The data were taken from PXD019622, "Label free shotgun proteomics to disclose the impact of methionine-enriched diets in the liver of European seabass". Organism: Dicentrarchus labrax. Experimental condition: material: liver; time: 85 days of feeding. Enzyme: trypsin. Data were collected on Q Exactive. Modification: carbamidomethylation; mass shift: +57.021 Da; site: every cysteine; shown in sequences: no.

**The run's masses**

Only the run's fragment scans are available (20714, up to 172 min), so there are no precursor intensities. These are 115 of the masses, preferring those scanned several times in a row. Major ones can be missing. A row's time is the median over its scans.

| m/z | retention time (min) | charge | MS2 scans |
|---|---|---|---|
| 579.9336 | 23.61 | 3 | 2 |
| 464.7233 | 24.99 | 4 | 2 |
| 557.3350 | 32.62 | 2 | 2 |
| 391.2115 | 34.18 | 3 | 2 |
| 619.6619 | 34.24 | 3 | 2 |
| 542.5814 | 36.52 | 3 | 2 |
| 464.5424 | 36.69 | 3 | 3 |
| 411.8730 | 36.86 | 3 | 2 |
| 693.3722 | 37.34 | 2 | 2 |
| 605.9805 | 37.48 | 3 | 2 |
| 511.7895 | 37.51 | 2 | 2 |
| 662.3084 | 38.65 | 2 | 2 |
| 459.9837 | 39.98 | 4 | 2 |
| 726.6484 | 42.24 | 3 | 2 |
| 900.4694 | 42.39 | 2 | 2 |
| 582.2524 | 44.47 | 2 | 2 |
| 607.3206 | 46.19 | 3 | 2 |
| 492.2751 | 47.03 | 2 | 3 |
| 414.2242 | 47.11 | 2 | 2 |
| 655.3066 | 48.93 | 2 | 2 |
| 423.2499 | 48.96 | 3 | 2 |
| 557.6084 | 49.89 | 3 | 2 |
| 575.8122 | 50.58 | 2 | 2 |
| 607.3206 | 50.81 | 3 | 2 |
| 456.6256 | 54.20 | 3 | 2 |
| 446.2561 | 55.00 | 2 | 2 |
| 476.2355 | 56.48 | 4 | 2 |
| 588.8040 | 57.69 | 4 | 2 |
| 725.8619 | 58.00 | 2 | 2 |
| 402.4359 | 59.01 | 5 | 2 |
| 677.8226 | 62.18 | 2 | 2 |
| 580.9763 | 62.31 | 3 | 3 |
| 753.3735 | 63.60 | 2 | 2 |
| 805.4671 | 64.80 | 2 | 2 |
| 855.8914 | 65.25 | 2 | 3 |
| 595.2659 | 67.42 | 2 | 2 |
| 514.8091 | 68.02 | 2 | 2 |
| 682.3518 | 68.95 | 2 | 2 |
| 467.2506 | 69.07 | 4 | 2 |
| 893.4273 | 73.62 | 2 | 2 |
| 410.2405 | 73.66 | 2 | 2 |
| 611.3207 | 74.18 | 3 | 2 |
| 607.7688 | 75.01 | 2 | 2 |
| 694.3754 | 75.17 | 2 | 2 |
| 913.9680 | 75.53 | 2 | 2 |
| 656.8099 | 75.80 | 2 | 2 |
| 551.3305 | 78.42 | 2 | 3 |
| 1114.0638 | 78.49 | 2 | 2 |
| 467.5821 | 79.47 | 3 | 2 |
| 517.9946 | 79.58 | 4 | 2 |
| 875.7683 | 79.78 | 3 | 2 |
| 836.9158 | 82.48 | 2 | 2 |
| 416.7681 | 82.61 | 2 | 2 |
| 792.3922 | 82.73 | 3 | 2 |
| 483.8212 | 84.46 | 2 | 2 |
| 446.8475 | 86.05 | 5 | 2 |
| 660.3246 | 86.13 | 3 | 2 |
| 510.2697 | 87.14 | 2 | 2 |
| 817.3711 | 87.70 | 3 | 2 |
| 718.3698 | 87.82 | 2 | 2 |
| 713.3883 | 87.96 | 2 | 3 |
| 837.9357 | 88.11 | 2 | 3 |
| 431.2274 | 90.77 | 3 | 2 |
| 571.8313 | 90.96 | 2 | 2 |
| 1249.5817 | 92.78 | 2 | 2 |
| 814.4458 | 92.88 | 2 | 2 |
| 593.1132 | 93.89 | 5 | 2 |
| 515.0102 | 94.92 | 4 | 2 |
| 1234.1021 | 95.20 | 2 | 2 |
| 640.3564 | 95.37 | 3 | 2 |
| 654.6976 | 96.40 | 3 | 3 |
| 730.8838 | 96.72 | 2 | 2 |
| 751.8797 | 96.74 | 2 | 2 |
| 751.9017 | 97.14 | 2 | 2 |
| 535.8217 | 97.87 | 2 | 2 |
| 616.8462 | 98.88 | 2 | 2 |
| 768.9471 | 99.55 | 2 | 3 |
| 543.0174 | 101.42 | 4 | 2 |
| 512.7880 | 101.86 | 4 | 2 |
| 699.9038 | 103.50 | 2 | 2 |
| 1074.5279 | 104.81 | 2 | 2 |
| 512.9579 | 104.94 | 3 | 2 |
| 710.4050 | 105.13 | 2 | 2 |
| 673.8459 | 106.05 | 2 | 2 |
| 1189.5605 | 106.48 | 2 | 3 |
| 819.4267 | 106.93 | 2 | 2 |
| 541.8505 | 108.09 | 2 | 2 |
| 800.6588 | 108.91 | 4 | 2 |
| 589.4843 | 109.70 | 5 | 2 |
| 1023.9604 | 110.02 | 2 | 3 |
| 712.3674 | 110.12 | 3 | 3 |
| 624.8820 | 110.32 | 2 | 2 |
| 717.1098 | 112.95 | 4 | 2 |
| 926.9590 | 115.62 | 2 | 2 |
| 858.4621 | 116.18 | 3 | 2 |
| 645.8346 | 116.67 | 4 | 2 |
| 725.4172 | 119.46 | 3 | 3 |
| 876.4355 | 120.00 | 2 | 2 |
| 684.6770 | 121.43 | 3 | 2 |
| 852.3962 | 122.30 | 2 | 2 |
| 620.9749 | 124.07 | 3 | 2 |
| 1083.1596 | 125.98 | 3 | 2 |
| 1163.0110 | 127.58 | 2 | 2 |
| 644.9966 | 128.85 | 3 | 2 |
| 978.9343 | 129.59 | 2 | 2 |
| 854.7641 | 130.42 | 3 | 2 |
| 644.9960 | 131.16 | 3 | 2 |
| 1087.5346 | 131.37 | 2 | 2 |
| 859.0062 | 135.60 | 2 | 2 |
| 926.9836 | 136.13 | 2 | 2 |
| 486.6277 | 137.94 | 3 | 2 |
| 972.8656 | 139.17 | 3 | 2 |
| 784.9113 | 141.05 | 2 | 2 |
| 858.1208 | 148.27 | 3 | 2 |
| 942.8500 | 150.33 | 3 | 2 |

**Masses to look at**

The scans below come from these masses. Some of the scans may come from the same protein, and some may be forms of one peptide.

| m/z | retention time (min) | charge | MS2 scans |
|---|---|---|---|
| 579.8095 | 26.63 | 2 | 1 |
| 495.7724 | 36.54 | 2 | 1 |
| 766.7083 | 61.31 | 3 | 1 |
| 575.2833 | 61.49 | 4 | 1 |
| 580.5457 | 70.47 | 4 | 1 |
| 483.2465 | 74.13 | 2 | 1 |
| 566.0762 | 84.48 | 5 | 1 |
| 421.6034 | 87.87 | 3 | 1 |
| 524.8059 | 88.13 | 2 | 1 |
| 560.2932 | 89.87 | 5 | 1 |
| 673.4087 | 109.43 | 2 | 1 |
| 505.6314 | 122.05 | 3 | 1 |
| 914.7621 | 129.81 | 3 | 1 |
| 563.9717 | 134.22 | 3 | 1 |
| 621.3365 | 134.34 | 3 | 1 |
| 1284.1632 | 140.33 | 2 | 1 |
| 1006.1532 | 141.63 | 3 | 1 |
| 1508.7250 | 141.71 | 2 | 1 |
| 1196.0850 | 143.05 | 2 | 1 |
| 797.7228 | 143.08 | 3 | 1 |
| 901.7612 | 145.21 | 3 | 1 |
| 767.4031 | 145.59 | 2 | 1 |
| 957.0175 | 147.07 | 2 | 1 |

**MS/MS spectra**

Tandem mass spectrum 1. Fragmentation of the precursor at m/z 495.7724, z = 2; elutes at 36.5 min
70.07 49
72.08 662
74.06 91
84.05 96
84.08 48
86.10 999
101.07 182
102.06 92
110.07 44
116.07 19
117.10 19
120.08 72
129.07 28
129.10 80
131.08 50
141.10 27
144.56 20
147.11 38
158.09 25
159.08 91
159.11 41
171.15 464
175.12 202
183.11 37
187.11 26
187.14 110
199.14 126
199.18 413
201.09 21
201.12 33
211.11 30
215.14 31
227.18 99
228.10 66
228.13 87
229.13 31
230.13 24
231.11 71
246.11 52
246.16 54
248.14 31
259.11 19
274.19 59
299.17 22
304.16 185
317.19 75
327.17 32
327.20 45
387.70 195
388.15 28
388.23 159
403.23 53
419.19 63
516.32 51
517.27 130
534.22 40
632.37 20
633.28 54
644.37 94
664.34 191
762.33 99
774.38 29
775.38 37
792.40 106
Candidate: VVQFEAAAR (0.99)
Peak labels:
175.12 → y1
246.16 → y2
317.19 → y3
388.23 → y4
517.27 → y5
664.34 → y6
792.40 → y7
199.14 → b2
327.20 → b3
158.09 → y1-NH3
229.13 → y2-NH3
774.38 → y7-H2O
775.38 → y7-NH3
387.70 → y7-H2O++
171.15 → a2
419.19 → int. FEAA
72.08 → V immonium
84.05 → E-H2O immonium
101.07 → Q immonium
102.06 → E immonium
120.08 → F immonium
Another precursor seems to contribute: TGSVQLEVR/2 at m/z 494.78, with b2 159.08, b3 246.11, y2 274.19, y3 403.23, y4 516.32, y5 644.37

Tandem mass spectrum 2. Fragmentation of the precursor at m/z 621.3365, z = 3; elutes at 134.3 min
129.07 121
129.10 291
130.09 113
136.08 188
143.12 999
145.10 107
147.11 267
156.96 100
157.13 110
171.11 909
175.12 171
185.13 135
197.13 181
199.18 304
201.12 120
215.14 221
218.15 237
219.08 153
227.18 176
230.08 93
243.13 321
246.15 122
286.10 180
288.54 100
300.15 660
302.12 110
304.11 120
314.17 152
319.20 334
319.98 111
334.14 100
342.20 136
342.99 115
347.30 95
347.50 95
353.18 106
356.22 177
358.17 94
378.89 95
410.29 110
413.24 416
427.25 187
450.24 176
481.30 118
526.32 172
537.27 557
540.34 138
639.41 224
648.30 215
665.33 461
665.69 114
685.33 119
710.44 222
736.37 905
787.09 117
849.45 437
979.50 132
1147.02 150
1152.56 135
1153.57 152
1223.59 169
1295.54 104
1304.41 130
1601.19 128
Candidate: AVELLLASSEIAQSMTAK (0.99)
Peak labels:
147.11 → y1
218.15 → y2
319.20 → y3
450.24 → y4
537.27 → y5
665.33 → y6
736.37 → y7
849.45 → y8
1152.56 → y11
1223.59 → y12
171.11 → b2
300.15 → b3
413.24 → b4
526.32 → b5
639.41 → b6
710.44 → b7
129.10 → y1-H2O
130.09 → y1-NH3
201.12 → y2-NH3
648.30 → y6-NH3
143.12 → a2
157.13 → int. LA-CO
185.13 → int. LA
199.18 → int. LL-CO
215.14 → int. EL-CO
219.08 → int. SM
227.18 → int. LL
243.13 → int. EL
286.10 → int. SSE-H2O
304.11 → int. SSE
314.17 → int. EIA
342.20 → int. VEL
356.22 → int. ELL
1153.57 → y11 M+1

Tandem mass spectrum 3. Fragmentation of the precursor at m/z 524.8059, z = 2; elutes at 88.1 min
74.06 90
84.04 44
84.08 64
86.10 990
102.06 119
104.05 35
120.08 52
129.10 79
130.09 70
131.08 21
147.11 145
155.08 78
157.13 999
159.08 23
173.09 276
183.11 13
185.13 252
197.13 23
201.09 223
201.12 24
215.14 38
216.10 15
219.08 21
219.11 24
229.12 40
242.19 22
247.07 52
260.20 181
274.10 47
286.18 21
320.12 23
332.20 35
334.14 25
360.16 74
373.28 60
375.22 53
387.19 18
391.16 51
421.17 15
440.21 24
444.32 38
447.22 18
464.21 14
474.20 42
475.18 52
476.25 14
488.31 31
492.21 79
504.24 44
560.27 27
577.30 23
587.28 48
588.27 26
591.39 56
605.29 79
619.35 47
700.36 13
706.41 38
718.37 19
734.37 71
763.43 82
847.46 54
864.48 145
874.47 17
Candidate: AITGDFALIK (0.99)
Peak labels:
147.11 → y1
260.20 → y2
373.28 → y3
444.32 → y4
591.39 → y5
706.41 → y6
763.43 → y7
864.48 → y8
185.13 → b2
286.18 → b3
605.29 → b6
129.10 → y1-H2O
130.09 → y1-NH3
242.19 → y2-H2O
847.46 → y8-NH3
440.21 → b5-H2O
587.28 → b6-H2O
157.13 → a2
577.30 → a6
131.08 → int. TG-CO
159.08 → int. TG
197.13 → int. IT-H2O
215.14 → int. IT
219.11 → int. FA
274.10 → int. TGD
320.12 → int. GDF
332.20 → int. FAL
334.14 → int. DFA
387.19 → int. ITGD
391.16 → int. GDFA
421.17 → int. TGDF
447.22 → int. DFAL
74.06 → T immonium
84.08 → K-NH3 immonium
86.10 → L/I immonium
120.08 → F immonium
Another precursor seems to contribute: AEIDMLDIK/2 at m/z 524.27, with b2 201.09, y3 375.22, y4 488.31, y5 619.35, y6 734.37

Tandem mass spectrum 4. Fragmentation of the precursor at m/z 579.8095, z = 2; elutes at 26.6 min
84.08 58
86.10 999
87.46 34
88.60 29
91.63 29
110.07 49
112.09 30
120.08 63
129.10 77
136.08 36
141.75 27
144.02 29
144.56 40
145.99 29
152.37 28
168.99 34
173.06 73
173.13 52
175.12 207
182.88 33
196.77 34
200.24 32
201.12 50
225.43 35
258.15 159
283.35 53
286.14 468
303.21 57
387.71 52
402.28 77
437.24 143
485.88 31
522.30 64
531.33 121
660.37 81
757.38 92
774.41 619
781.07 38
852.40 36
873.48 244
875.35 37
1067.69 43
Candidate: DGLVNEEVKR (0.99)
Peak labels:
175.12 → y1
303.21 → y2
402.28 → y3
531.33 → y4
660.37 → y5
774.41 → y6
387.71 → y6++
873.48 → y7
437.24 → y7++
522.30 → y9++
173.06 → b2
286.14 → b3
757.38 → y6-NH3
258.15 → a3
84.08 → K-NH3 immonium
86.10 → L/I immonium
112.09 → R-NH3 immonium

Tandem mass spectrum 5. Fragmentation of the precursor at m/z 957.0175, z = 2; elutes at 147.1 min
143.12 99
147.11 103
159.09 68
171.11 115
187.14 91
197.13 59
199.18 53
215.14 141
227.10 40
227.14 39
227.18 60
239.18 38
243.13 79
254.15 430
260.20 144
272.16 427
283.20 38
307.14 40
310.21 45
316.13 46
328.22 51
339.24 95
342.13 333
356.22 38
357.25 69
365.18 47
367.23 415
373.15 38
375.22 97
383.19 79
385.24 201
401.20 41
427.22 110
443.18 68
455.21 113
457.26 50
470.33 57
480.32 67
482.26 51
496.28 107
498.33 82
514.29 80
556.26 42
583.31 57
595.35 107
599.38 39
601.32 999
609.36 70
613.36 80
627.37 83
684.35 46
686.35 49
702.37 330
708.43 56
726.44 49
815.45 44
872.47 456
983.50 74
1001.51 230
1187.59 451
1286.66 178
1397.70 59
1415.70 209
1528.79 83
Candidate: GLTLIEVWEGLTPEDIK (0.99)
Peak labels:
147.11 → y1
260.20 → y2
375.22 → y3
601.32 → y5
702.37 → y6
815.45 → y7
872.47 → y8
1001.51 → y9
1187.59 → y10
1286.66 → y11
1415.70 → y12
1528.79 → y13
171.11 → b2
272.16 → b3
385.24 → b4
498.33 → b5
627.37 → b6
726.44 → b7
583.31 → y5-H2O
684.35 → y6-H2O
983.50 → y9-H2O
1397.70 → y12-H2O
254.15 → b3-H2O
367.23 → b4-H2O
480.32 → b5-H2O
609.36 → b6-H2O
708.43 → b7-H2O
143.12 → a2
357.25 → a4
470.33 → a5
599.38 → a6
187.14 → int. LT-CO
197.13 → int. LT-H2O
199.18 → int. LI-CO
215.14 → int. LT
227.10 → int. PE
227.18 → int. LI
243.13 → int. IE
310.21 → int. LTL-H2O
316.13 → int. WE
328.22 → int. LTL
342.13 → int. PED
356.22 → int. LIE
373.15 → int. WEG
401.20 → int. EGLT
443.18 → int. TPED
455.21 → int. PEDI
457.26 → int. TLIE
159.09 → W immonium

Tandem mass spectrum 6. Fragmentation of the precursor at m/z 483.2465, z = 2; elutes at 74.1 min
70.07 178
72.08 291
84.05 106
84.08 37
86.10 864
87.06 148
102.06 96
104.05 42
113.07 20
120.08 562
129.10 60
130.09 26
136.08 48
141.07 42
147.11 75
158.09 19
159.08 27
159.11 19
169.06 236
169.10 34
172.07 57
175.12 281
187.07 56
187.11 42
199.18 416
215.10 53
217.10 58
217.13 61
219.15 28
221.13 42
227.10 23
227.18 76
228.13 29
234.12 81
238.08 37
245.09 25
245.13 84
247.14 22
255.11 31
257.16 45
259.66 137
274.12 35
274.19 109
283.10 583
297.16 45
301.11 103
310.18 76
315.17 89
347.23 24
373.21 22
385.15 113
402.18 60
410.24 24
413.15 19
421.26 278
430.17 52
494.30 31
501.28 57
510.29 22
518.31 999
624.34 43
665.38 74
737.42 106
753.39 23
Candidate: EGNFPFVR (0.99)
Peak labels:
175.12 → y1
274.19 → y2
421.26 → y3
518.31 → y4
259.66 → y4++
665.38 → y5
187.07 → b2
301.11 → b3
158.09 → y1-NH3
257.16 → y2-NH3
501.28 → y4-NH3
169.06 → b2-H2O
283.10 → b3-H2O
430.17 → b4-H2O
102.06 → a1
159.08 → a2
172.07 → int. GN
217.13 → int. FP-CO
219.15 → int. FV-CO
245.13 → int. FP
247.14 → int. FV
70.07 → P immonium
72.08 → V immonium
84.05 → E-H2O immonium
87.06 → N immonium
120.08 → F immonium

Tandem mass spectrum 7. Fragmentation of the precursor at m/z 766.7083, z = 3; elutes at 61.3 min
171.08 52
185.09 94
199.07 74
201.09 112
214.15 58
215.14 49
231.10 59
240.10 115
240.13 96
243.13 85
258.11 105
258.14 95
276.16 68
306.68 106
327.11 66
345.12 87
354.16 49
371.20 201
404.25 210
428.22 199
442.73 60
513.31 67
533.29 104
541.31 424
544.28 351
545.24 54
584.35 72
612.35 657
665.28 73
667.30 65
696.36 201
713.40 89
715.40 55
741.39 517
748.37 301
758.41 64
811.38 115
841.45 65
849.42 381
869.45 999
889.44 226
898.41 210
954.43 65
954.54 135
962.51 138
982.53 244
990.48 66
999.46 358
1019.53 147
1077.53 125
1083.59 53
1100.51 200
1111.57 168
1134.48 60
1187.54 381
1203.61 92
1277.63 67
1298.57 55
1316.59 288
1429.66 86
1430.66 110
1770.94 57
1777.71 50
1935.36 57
Candidate: RAAEIAEQLESTTSDYEKEK (0.99)
Peak labels:
276.16 → y2
404.25 → y3
533.29 → y4
696.36 → y5
811.38 → y6
898.41 → y7
999.46 → y8
1100.51 → y9
1187.54 → y10
1316.59 → y11
1429.66 → y12
428.22 → b4
541.31 → b5
612.35 → b6
306.68 → b6++
741.39 → b7
371.20 → b7++
869.45 → b8
982.53 → b9
1111.57 → b10
258.14 → y2-H2O
1298.57 → y11-H2O
513.31 → a5
584.35 → a6
713.40 → a7
841.45 → a8
954.54 → a9
201.09 → int. AE
215.14 → int. EI-CO
240.10 → int. EQ-H2O
243.13 → int. EI
258.11 → int. EQ
1430.66 → y12 M+1

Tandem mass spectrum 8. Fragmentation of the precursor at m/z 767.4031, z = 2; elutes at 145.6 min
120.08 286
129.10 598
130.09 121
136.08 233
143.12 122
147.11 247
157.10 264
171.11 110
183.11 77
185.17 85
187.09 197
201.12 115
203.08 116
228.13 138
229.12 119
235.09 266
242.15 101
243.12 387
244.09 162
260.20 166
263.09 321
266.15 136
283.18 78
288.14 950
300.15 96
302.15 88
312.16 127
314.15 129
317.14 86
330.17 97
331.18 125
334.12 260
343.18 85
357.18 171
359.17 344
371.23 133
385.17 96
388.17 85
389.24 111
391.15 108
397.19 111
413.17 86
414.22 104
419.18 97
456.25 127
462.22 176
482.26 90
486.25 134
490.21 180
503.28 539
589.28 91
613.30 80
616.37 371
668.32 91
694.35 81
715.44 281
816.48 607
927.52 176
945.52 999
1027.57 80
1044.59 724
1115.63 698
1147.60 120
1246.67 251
Candidate: GVMMAVETVINELK (0.99)
Peak labels:
147.11 → y1
260.20 → y2
389.24 → y3
503.28 → y4
616.37 → y5
715.44 → y6
816.48 → y7
945.52 → y8
1044.59 → y9
1115.63 → y10
1246.67 → y11
157.10 → b2
288.14 → b3
419.18 → b4
490.21 → b5
589.28 → b6
130.09 → y1-NH3
371.23 → y3-H2O
486.25 → y4-NH3
927.52 → y8-H2O
1027.57 → y9-NH3
129.10 → a2
462.22 → a5
143.12 → int. AV-CO
171.11 → int. AV
183.11 → int. TV-H2O
201.12 → int. TV
203.08 → int. MA
228.13 → int. IN
229.12 → int. VE
235.09 → int. MM-CO
244.09 → int. NE
263.09 → int. MM
300.15 → int. AVE
302.15 → int. MAV
312.16 → int. VET-H2O
330.17 → int. VET
334.12 → int. MMA
357.18 → int. INE
456.25 → int. VINE

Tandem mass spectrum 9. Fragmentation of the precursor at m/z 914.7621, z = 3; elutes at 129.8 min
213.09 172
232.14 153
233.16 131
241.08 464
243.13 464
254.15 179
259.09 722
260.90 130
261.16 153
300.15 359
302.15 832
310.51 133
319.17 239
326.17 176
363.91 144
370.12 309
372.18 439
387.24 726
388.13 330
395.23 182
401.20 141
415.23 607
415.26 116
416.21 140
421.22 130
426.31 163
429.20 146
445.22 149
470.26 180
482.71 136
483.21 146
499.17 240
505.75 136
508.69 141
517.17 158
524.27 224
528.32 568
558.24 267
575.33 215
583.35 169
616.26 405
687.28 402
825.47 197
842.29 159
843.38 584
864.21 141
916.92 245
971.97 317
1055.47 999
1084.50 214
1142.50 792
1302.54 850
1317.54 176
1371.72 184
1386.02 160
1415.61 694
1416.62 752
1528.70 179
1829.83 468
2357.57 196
Candidate: GIEEEEILPGFILCSPDNLCHSGR (0.90)
Peak labels:
232.14 → y2
319.17 → y3
616.26 → y5
843.38 → y7
1055.47 → y9
1142.50 → y10
1302.54 → y11
1415.61 → y12
1528.70 → y13
1829.83 → y16
971.97 → y17++
300.15 → b3
429.20 → b4
558.24 → b5
687.28 → b6
302.15 → y3-NH3
1084.50 → y19-NH3++
401.20 → a4
213.09 → int. PD
233.16 → int. FI-CO
241.08 → int. EE-H2O
243.13 → int. IE
259.09 → int. EE
261.16 → int. FI
370.12 → int. EEE-H2O
372.18 → int. IEE
388.13 → int. EEE
415.23 → int. LPGF
517.17 → int. EEEE
528.32 → int. PGFIL
1416.62 → y12 M+1

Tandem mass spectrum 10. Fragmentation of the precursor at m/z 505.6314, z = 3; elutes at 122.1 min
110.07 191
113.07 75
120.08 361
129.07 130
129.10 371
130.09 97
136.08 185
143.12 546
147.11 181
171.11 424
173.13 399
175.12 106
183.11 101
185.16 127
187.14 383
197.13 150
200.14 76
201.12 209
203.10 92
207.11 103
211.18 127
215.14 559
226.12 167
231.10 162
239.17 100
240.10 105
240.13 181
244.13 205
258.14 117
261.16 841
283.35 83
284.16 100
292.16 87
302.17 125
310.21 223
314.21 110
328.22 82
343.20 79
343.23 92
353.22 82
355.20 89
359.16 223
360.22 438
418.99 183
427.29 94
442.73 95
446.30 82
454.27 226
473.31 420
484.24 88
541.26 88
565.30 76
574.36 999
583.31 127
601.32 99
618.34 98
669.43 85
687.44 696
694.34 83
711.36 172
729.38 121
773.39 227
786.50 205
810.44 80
Candidate: VASITEQVLTLVNK (0.99)
Peak labels:
147.11 → y1
261.16 → y2
360.22 → y3
473.31 → y4
574.36 → y5
687.44 → y6
786.50 → y7
171.11 → b2
258.14 → b3
601.32 → b6
729.38 → b7
129.10 → y1-H2O
130.09 → y1-NH3
244.13 → y2-NH3
343.20 → y3-NH3
669.43 → y6-H2O
240.13 → b3-H2O
353.22 → b4-H2O
454.27 → b5-H2O
583.31 → b6-H2O
711.36 → b7-H2O
810.44 → b8-H2O
143.12 → a2
173.13 → int. SI-CO
183.11 → int. SI-H2O
187.14 → int. IT-CO
197.13 → int. IT-H2O
201.12 → int. SI
203.10 → int. TE-CO
215.14 → int. IT
231.10 → int. TE
284.16 → int. SIT-H2O
302.17 → int. SIT
310.21 → int. LTL-H2O
314.21 → int. VLT
328.22 → int. LTL
359.16 → int. TEQ
427.29 → int. VLTL

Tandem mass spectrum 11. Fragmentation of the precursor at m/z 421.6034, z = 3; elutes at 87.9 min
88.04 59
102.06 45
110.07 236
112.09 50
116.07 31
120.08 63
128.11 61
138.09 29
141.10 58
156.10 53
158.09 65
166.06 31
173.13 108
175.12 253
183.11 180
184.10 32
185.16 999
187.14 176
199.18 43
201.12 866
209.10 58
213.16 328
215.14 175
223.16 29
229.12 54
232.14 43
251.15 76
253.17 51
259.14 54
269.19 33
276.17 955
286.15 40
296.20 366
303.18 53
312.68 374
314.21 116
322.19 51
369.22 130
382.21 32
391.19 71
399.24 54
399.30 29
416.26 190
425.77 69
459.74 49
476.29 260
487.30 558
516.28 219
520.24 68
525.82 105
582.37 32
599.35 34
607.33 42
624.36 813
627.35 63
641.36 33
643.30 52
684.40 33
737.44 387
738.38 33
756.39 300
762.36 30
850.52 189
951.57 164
Candidate: VLVTLLHALQR (0.99)
Peak labels:
175.12 → y1
303.18 → y2
416.26 → y3
487.30 → y4
624.36 → y5
312.68 → y5++
737.44 → y6
369.22 → y6++
850.52 → y7
425.77 → y7++
951.57 → y8
476.29 → y8++
525.82 → y9++
582.37 → y10++
213.16 → b2
158.09 → y1-NH3
286.15 → y2-NH3
399.24 → y3-NH3
607.33 → y5-NH3
185.16 → a2
173.13 → int. VT-CO
183.11 → int. VT-H2O
187.14 → int. TL-CO
201.12 → int. VT
209.10 → int. HA
215.14 → int. TL
223.16 → int. LH-CO
251.15 → int. LH
296.20 → int. LVT-H2O
314.21 → int. LVT
322.19 → int. LHA
110.07 → H immonium
112.09 → R-NH3 immonium

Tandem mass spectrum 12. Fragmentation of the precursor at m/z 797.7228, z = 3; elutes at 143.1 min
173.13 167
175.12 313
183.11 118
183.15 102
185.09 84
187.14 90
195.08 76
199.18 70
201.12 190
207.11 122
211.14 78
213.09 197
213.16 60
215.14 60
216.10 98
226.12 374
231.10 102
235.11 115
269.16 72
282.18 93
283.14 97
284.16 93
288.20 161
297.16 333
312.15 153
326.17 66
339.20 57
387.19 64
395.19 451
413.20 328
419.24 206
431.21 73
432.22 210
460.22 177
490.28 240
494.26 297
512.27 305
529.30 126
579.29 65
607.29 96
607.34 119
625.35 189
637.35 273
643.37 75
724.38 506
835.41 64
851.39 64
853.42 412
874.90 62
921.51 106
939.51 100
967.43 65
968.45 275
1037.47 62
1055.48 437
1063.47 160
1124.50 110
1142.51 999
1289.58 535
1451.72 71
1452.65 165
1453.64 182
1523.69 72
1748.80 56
Candidate: ETVTVLPGAAYFSSDESFAMIR (0.99)
Peak labels:
175.12 → y1
288.20 → y2
419.24 → y3
490.28 → y4
637.35 → y5
724.38 → y6
853.42 → y7
968.45 → y8
1055.48 → y9
1142.51 → y10
1289.58 → y11
1452.65 → y12
1523.69 → y13
1748.80 → y16
874.90 → y16++
231.10 → b2
431.21 → b4
643.37 → b6
939.51 → b10
835.41 → y7-H2O
1037.47 → y9-H2O
1124.50 → y10-H2O
213.09 → b2-H2O
312.15 → b3-H2O
413.20 → b4-H2O
512.27 → b5-H2O
625.35 → b6-H2O
921.51 → b10-H2O
173.13 → int. TV-CO
183.11 → int. TV-H2O
183.15 → int. LP-CO
201.12 → int. TV
207.11 → int. AY-CO
211.14 → int. LP
213.16 → int. VL
226.12 → int. PGA
235.11 → int. AY
297.16 → int. PGAA
339.20 → int. LPGA
460.22 → int. PGAAY
607.29 → int. PGAAYF
1453.64 → y12 M+1

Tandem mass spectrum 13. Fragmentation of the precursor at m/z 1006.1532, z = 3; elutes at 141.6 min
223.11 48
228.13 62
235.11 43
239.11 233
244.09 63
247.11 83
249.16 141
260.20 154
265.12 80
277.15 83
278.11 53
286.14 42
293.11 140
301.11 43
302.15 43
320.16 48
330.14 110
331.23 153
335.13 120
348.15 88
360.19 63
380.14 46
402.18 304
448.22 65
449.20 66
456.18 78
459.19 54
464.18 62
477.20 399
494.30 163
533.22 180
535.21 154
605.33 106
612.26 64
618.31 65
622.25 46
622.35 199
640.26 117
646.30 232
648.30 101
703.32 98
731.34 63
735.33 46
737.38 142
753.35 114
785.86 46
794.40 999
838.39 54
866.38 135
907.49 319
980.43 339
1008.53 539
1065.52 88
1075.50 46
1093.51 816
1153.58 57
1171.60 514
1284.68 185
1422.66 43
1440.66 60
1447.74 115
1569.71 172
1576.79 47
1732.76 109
Candidate: THYMIGYNLPSYEYLYTLGDQYALK (0.99)
Peak labels:
260.20 → y2
331.23 → y3
494.30 → y4
622.35 → y5
737.38 → y6
794.40 → y7
907.49 → y8
1008.53 → y9
1171.60 → y10
1284.68 → y11
1447.74 → y12
1576.79 → y13
239.11 → b2
402.18 → b3
533.22 → b4
646.30 → b5
703.32 → b6
866.38 → b7
980.43 → b8
1093.51 → b9
1440.66 → b12
1569.71 → b13
1732.76 → b14
605.33 → y5-NH3
360.19 → y6-H2O++
1153.58 → y10-H2O
1075.50 → b9-H2O
1422.66 → b12-H2O
618.31 → a5
838.39 → a7
1065.52 → a9
228.13 → int. NL
235.11 → int. YA
244.09 → int. DQ
247.11 → int. YT-H2O
249.16 → int. YL-CO
265.12 → int. YT
277.15 → int. YL
278.11 → int. YN
286.14 → int. LGD
293.11 → int. YE
301.11 → int. GDQ
302.15 → int. MIG
330.14 → int. PSY-H2O
335.13 → int. GYN
348.15 → int. PSY
380.14 → int. SYE
448.22 → int. IGYN
456.18 → int. YEY
464.18 → int. GDQY
477.20 → int. PSYE
640.26 → int. PSYEY
753.35 → int. PSYEYL

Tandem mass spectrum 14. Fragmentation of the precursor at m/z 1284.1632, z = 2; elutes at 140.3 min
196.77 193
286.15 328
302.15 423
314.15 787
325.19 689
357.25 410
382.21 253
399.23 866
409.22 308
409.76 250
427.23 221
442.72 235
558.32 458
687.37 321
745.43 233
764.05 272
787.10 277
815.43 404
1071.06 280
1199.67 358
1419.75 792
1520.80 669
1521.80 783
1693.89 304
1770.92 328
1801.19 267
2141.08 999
Candidate: AGGAGIPGFFTATGYGTLIQEGGSPIK (0.90)
Peak labels:
357.25 → y3
558.32 → y6
687.37 → y7
815.43 → y8
1199.67 → y12
1419.75 → y14
1520.80 → y15
2141.08 → y21
1071.06 → y21++
314.15 → b5
427.23 → b6
409.22 → b6-H2O
286.15 → a5
399.23 → a6
302.15 → int. PGF
325.19 → int. GIPG
1521.80 → y15 M+1

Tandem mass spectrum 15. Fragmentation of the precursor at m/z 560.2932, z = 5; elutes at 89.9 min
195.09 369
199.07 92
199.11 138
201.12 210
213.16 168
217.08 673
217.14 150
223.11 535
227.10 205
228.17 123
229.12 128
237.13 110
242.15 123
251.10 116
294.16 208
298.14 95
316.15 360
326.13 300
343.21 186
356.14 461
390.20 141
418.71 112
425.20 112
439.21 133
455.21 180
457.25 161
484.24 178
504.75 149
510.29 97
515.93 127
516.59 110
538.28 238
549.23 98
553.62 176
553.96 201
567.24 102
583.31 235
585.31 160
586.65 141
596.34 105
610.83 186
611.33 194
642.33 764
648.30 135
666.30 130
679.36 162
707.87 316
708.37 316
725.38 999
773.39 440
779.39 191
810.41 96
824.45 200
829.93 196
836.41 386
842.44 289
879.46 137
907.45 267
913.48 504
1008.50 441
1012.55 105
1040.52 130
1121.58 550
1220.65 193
Candidate: AAVKPEEVSEVIMGHVLTAGHGQNPAR (0.99)
Peak labels:
343.21 → y3
457.25 → y4
585.31 → y5
642.33 → y6
779.39 → y7
390.20 → y7++
836.41 → y8
418.71 → y8++
907.45 → y9
1008.50 → y10
504.75 → y10++
1121.58 → y11
1220.65 → y12
610.83 → y12++
679.36 → y13++
707.87 → y14++
773.39 → y15++
515.93 → y15+++
829.93 → y16++
553.62 → y16+++
879.46 → y17++
586.65 → y17+++
242.15 → b3
596.34 → b6
725.38 → b7
824.45 → b8
1040.52 → b10
195.09 → int. GH
199.07 → int. SE-H2O
199.11 → int. PE-CO
201.12 → int. EV-CO
213.16 → int. VI
217.08 → int. SE
227.10 → int. PE
228.17 → int. VK
229.12 → int. EV
237.13 → int. HV
294.16 → int. GHV
298.14 → int. EVS-H2O
316.15 → int. EVS
326.13 → int. MGH
356.14 → int. PEE
425.20 → int. MGHV
439.21 → int. IMGH
455.21 → int. PEEV
484.24 → int. KPEE
553.96 → y16+++ M+1
611.33 → y12++ M+1
708.37 → y14++ M+1

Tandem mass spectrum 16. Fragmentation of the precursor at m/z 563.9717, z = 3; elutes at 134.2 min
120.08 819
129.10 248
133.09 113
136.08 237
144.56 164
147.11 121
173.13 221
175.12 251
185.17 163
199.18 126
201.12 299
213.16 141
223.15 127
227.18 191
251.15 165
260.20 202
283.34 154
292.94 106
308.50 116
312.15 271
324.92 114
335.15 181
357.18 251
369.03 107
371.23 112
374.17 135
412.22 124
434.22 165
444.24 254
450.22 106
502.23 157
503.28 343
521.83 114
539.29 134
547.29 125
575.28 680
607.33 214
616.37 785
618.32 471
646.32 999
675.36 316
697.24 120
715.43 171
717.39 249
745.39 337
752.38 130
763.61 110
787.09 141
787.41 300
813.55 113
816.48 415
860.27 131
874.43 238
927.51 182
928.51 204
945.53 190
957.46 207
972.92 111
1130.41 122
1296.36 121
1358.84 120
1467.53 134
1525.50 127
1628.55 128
Compared with scan 8, the neutral mass is about 156.10 Da heavier. The peaks in common include scan 8's y1, y2, y4, y5, y6, y7 and y8. Moved by the same mass: that scan's b3 to 444.24 (b4 here), b4 to 575.28 (b5 here), b5 to 646.32 (b6 here), b6 to 745.39 (b7 here).
Candidate: RGVMMAVETVINELK (0.99)
Peak labels:
147.11 → y1
260.20 → y2
503.28 → y4
616.37 → y5
715.43 → y6
816.48 → y7
945.53 → y8
444.24 → b4
575.28 → b5
646.32 → b6
745.39 → b7
874.43 → b8
129.10 → y1-H2O
371.23 → y3-H2O
927.51 → y8-H2O
957.46 → b9-H2O
618.32 → a6
717.39 → a7
357.18 → int. INE
928.51 → y8-H2O M+1

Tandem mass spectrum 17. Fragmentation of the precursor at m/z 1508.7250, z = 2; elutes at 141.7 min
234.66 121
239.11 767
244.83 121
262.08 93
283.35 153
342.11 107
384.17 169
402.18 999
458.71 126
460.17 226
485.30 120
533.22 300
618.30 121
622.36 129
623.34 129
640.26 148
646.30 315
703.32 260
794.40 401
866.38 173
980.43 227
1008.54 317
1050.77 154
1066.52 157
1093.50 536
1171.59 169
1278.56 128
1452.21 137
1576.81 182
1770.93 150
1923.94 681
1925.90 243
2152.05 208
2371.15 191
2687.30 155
Same neutral mass as scan 13, in a different charge state and at about the same time. Shared peaks include scan 13's b6, b7, b8, b9, y5, y7, y9 and y10.
Candidate: THYMIGYNLPSYEYLYTLGDQYALK (0.99)
Peak labels:
622.36 → y5
794.40 → y7
1008.54 → y9
1171.59 → y10
1923.94 → y16
2371.15 → y20
239.11 → b2
402.18 → b3
533.22 → b4
646.30 → b5
703.32 → b6
866.38 → b7
980.43 → b8
1093.50 → b9
384.17 → b3-H2O
618.30 → a5
640.26 → int. PSYEY

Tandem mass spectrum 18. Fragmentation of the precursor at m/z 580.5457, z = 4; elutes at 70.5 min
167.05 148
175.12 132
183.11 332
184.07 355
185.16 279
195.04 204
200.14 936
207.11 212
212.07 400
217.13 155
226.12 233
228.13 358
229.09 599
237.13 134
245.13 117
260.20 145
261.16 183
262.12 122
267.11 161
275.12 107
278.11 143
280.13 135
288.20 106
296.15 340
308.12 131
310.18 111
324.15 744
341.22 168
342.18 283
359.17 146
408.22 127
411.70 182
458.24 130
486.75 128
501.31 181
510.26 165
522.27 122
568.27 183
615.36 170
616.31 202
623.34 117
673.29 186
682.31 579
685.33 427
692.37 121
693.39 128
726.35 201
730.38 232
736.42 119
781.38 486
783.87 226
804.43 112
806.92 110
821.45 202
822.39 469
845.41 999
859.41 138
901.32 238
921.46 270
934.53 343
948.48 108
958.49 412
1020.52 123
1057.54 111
Candidate: NNLVEHHIQDVVVHYNFNK (0.99)
Peak labels:
261.16 → y2
408.22 → y3
522.27 → y4
685.33 → y5
822.39 → y6
411.70 → y6++
921.46 → y7
1020.52 → y8
806.92 → y13++
229.09 → b2
342.18 → b3
212.07 → b2-NH3

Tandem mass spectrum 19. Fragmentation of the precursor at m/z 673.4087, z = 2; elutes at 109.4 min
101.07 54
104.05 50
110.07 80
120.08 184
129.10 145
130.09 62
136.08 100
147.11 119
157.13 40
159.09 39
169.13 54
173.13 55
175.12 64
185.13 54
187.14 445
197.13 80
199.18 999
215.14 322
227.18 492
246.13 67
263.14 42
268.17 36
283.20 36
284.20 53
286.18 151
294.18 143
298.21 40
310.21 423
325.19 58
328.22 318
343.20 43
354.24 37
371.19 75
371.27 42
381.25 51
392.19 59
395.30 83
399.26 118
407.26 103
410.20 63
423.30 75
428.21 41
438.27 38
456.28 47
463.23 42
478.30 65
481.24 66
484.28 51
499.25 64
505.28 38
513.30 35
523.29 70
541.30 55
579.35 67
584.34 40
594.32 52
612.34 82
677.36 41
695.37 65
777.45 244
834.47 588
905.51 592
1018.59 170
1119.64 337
Candidate: IITLAGPTTAIFK (0.99)
Peak labels:
147.11 → y1
294.18 → y2
407.26 → y3
478.30 → y4
579.35 → y5
777.45 → y7
834.47 → y8
905.51 → y9
1018.59 → y10
1119.64 → y11
227.18 → b2
328.22 → b3
129.10 → y1-H2O
130.09 → y1-NH3
310.21 → b3-H2O
423.30 → b4-H2O
199.18 → a2
157.13 → int. LA-CO
185.13 → int. LA
187.14 → int. IT-CO
197.13 → int. IT-H2O
215.14 → int. IT
268.17 → int. TLA-H2O
286.18 → int. TLA
343.20 → int. TLAG
371.19 → int. PTTA
399.26 → int. ITLA
484.28 → int. PTTAI
120.08 → F immonium

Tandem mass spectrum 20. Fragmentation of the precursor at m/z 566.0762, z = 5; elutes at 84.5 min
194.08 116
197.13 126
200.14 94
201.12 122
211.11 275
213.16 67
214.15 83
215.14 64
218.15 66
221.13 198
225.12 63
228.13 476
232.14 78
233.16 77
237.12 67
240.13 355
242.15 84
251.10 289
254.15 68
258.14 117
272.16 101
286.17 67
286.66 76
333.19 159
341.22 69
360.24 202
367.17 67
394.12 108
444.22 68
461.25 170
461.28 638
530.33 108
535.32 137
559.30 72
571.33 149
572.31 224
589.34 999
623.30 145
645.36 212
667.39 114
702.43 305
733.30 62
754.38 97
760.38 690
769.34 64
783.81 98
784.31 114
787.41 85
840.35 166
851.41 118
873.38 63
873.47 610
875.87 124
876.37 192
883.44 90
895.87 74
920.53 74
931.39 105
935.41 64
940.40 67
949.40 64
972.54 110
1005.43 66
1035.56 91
Candidate: VQISAAHTDEDIDHCVDAFIQTGRK (0.90)
Peak labels:
360.24 → y3
461.28 → y4
589.34 → y5
702.43 → y6
920.53 → y8
1035.56 → y9
228.13 → b2
341.22 → b3
571.33 → y5-H2O
572.31 → y5-NH3
286.17 → y5-H2O++
286.66 → y5-NH3++
559.30 → y10-NH3++
211.11 → b2-NH3
200.14 → a2
254.15 → int. ISA-H2O
272.16 → int. ISA
367.17 → int. SAAH

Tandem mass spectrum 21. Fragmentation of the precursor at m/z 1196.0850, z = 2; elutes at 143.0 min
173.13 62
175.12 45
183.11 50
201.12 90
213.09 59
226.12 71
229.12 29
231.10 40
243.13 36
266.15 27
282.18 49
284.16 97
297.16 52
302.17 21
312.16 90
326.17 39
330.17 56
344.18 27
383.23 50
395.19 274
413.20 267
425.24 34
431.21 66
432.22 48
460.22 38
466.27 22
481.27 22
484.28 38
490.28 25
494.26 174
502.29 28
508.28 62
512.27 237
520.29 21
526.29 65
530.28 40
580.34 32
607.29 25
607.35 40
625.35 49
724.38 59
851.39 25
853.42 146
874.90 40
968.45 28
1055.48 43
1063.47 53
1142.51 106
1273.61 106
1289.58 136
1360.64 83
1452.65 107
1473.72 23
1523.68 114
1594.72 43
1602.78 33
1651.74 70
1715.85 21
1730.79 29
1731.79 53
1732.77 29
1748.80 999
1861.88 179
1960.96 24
The same neutral mass as scan 12, in a different charge state and at about the same time. Shared peaks include scan 12's y8, y9, y10, y11, y12, y13, y16 and y16++.
Candidate: ETVTVLPGAAYFSSDESFAMIR (0.99)
Peak labels:
175.12 → y1
490.28 → y4
724.38 → y6
853.42 → y7
968.45 → y8
1055.48 → y9
1142.51 → y10
1289.58 → y11
1452.65 → y12
1523.68 → y13
1594.72 → y14
1651.74 → y15
1748.80 → y16
874.90 → y16++
1861.88 → y17
1960.96 → y18
231.10 → b2
330.17 → b3
431.21 → b4
530.28 → b5
1730.79 → y16-H2O
213.09 → b2-H2O
312.16 → b3-H2O
413.20 → b4-H2O
512.27 → b5-H2O
625.35 → b6-H2O
302.17 → a3
502.29 → a5
173.13 → int. TV-CO
183.11 → int. TV-H2O
201.12 → int. TV
226.12 → int. PGA
297.16 → int. PGAA
460.22 → int. PGAAY
607.29 → int. PGAAYF
1731.79 → y16-H2O M+1

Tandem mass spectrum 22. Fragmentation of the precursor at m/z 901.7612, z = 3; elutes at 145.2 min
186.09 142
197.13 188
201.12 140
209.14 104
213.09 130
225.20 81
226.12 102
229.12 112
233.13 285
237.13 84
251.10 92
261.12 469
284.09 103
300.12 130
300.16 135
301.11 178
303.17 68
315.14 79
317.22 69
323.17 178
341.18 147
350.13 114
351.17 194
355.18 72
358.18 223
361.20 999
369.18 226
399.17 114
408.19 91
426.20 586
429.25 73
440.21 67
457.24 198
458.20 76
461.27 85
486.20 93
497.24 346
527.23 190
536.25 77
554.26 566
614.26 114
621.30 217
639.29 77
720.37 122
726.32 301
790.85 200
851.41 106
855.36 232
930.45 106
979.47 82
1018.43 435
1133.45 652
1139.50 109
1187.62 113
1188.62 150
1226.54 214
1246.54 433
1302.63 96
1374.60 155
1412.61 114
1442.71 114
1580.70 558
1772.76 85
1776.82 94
Candidate: [Gln->pyro-Glu]-QASVGAGIPYPVPAWSCQMVCGSGLK (0.99)
Peak labels:
317.22 → y3
461.27 → y5
621.30 → y6
720.37 → y7
851.41 → y8
979.47 → y9
1139.50 → y10
1226.54 → y11
1412.61 → y12
1580.70 → y14
790.85 → y14++
1776.82 → y16
369.18 → b4
426.20 → b5
497.24 → b6
554.26 → b7
351.17 → b4-H2O
408.19 → b5-H2O
536.25 → b7-H2O
341.18 → a4
186.09 → int. GAG
355.18 → int. PAW
358.18 → int. PYP
457.24 → int. PYPV

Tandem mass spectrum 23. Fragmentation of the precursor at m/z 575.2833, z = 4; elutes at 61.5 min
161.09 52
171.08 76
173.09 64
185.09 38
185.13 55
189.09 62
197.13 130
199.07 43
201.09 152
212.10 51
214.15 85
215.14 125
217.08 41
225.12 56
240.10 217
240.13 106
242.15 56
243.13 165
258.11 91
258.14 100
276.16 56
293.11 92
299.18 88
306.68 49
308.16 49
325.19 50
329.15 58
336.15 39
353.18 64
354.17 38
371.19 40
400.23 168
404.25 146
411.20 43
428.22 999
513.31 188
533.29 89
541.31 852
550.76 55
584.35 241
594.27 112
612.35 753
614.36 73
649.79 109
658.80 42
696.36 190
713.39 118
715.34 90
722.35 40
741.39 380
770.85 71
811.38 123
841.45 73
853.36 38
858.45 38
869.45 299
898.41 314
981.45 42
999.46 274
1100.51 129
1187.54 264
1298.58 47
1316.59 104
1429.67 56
The same neutral mass as scan 7, in a different charge state and at about the same time. The peaks in common include scan 7's y5, y6, y7, y8, y9, y10, y11 and y12.
Candidate: RAAEIAEQLESTTSDYEKEK (0.99)
Peak labels:
276.16 → y2
404.25 → y3
533.29 → y4
696.36 → y5
811.38 → y6
898.41 → y7
999.46 → y8
1100.51 → y9
550.76 → y9++
1187.54 → y10
594.27 → y10++
1316.59 → y11
658.80 → y11++
1429.67 → y12
715.34 → y12++
299.18 → b3
428.22 → b4
541.31 → b5
612.35 → b6
306.68 → b6++
741.39 → b7
371.19 → b7++
869.45 → b8
258.14 → y2-H2O
981.45 → y8-H2O
1298.58 → y11-H2O
649.79 → y11-H2O++
770.85 → y13-NH3++
411.20 → b4-NH3
400.23 → a4
513.31 → a5
584.35 → a6
713.39 → a7
841.45 → a8
161.09 → int. ST-CO
171.08 → int. ST-H2O
173.09 → int. AE-CO
185.13 → int. IA
189.09 → int. ST
199.07 → int. ES-H2O
201.09 → int. AE
214.15 → int. QL-CO
215.14 → int. EI-CO
217.08 → int. ES
225.12 → int. EI-H2O
240.10 → int. EQ-H2O
242.15 → int. QL
243.13 → int. EI
258.11 → int. EQ
293.11 → int. YE
329.15 → int. AEQ

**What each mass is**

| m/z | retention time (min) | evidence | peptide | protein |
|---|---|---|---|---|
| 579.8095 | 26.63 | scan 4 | DGLVNEEVKR | rpn1 |
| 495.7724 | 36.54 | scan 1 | VVQFEAAAR | Copine-3 (A0A8C4H6K2) |
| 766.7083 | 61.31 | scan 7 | RAAEIAEQLESTTSDYEKEK | hspd1 |
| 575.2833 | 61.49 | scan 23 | RAAEIAEQLESTTSDYEKEK | hspd1 |
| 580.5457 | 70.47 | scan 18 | NNLVEHHIQDVVVHYNFNK | rpn1 |
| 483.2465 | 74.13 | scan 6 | EGNFPFVR | lgals2b |
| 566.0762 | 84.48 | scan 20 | VQISAAHTDEDIDHCVDAFIQTGRK | gcat |
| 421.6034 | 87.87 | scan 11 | VLVTLLHALQR | Acetyl-CoA acetyltransferase 2 (A0A8C4HHW6) |
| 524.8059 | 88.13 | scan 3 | AITGDFALIK | oxct1a |
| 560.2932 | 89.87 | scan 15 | AAVKPEEVSEVIMGHVLTAGHGQNPAR | Acetyl-CoA acetyltransferase 2 (A0A8C4HHW6) |
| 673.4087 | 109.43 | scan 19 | IITLAGPTTAIFK | PCBP2 |
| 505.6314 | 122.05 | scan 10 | VASITEQVLTLVNK | rpn1 |
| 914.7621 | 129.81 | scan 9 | GIEEEEILPGFILCSPDNLCHSGR | a variant or close relative of gspt1l |
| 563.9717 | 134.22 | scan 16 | RGVMMAVETVINELK | hspd1 |
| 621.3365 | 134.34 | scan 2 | AVELLLASSEIAQSMTAK | gcat |
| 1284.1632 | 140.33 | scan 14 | AGGAGIPGFFTATGYGTLIQEGGSPIK | oxct1a |
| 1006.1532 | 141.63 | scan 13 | THYMIGYNLPSYEYLYTLGDQYALK | rpn1 |
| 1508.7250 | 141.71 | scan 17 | THYMIGYNLPSYEYLYTLGDQYALK | rpn1 |
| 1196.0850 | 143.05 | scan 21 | ETVTVLPGAAYFSSDESFAMIR | oxct1a |
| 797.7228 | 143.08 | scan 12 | ETVTVLPGAAYFSSDESFAMIR | oxct1a |
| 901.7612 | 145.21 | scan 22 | [Gln->pyro-Glu]-QASVGAGIPYPVPAWSCQMVCGSGLK | Acetyl-CoA acetyltransferase 2 (A0A8C4HHW6) |
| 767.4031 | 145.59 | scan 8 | GVMMAVETVINELK | hspd1 |
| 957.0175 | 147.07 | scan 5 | GLTLIEVWEGLTPEDIK | oxct1a |

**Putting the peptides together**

- Scans 2 and 20: 2 peptides of 2-amino-3-ketobutyrate coenzyme A ligase, mitochondrial (gcat, A0A8P4GJ67). These scans cover residues 317-334 and 398-422 of its 427 residues.
- Scans 3, 5, 12, 14 and 21: 4 peptides of Succinyl-CoA:3-ketoacid-coenzyme A transferase (oxct1a, A0A8C4H571). These scans cover residues 159-185, 214-223, 381-402 and 495-511 of its 530 residues.
- Scans 4, 10, 13, 17 and 18: 4 peptides of Dolichyl-diphosphooligosaccharide--protein glycosyltransferase subunit 1 (rpn1, A0A8C4HS16). These scans cover residues 29-38, 325-349, 411-429 and 472-485 of its 604 residues.
- Scans 7, 8, 16 and 23: 3 peptides of 60 kDa heat shock protein, mitochondrial (hspd1, A0A8P4KN40). These scans cover residues 142-156 and 370-389 of its 579 residues.
- Scans 11, 15 and 22: 3 peptides of Acetyl-CoA acetyltransferase 2 (A0A8C4HHW6). These scans cover residues 45-97 and 362-372 of its 397 residues.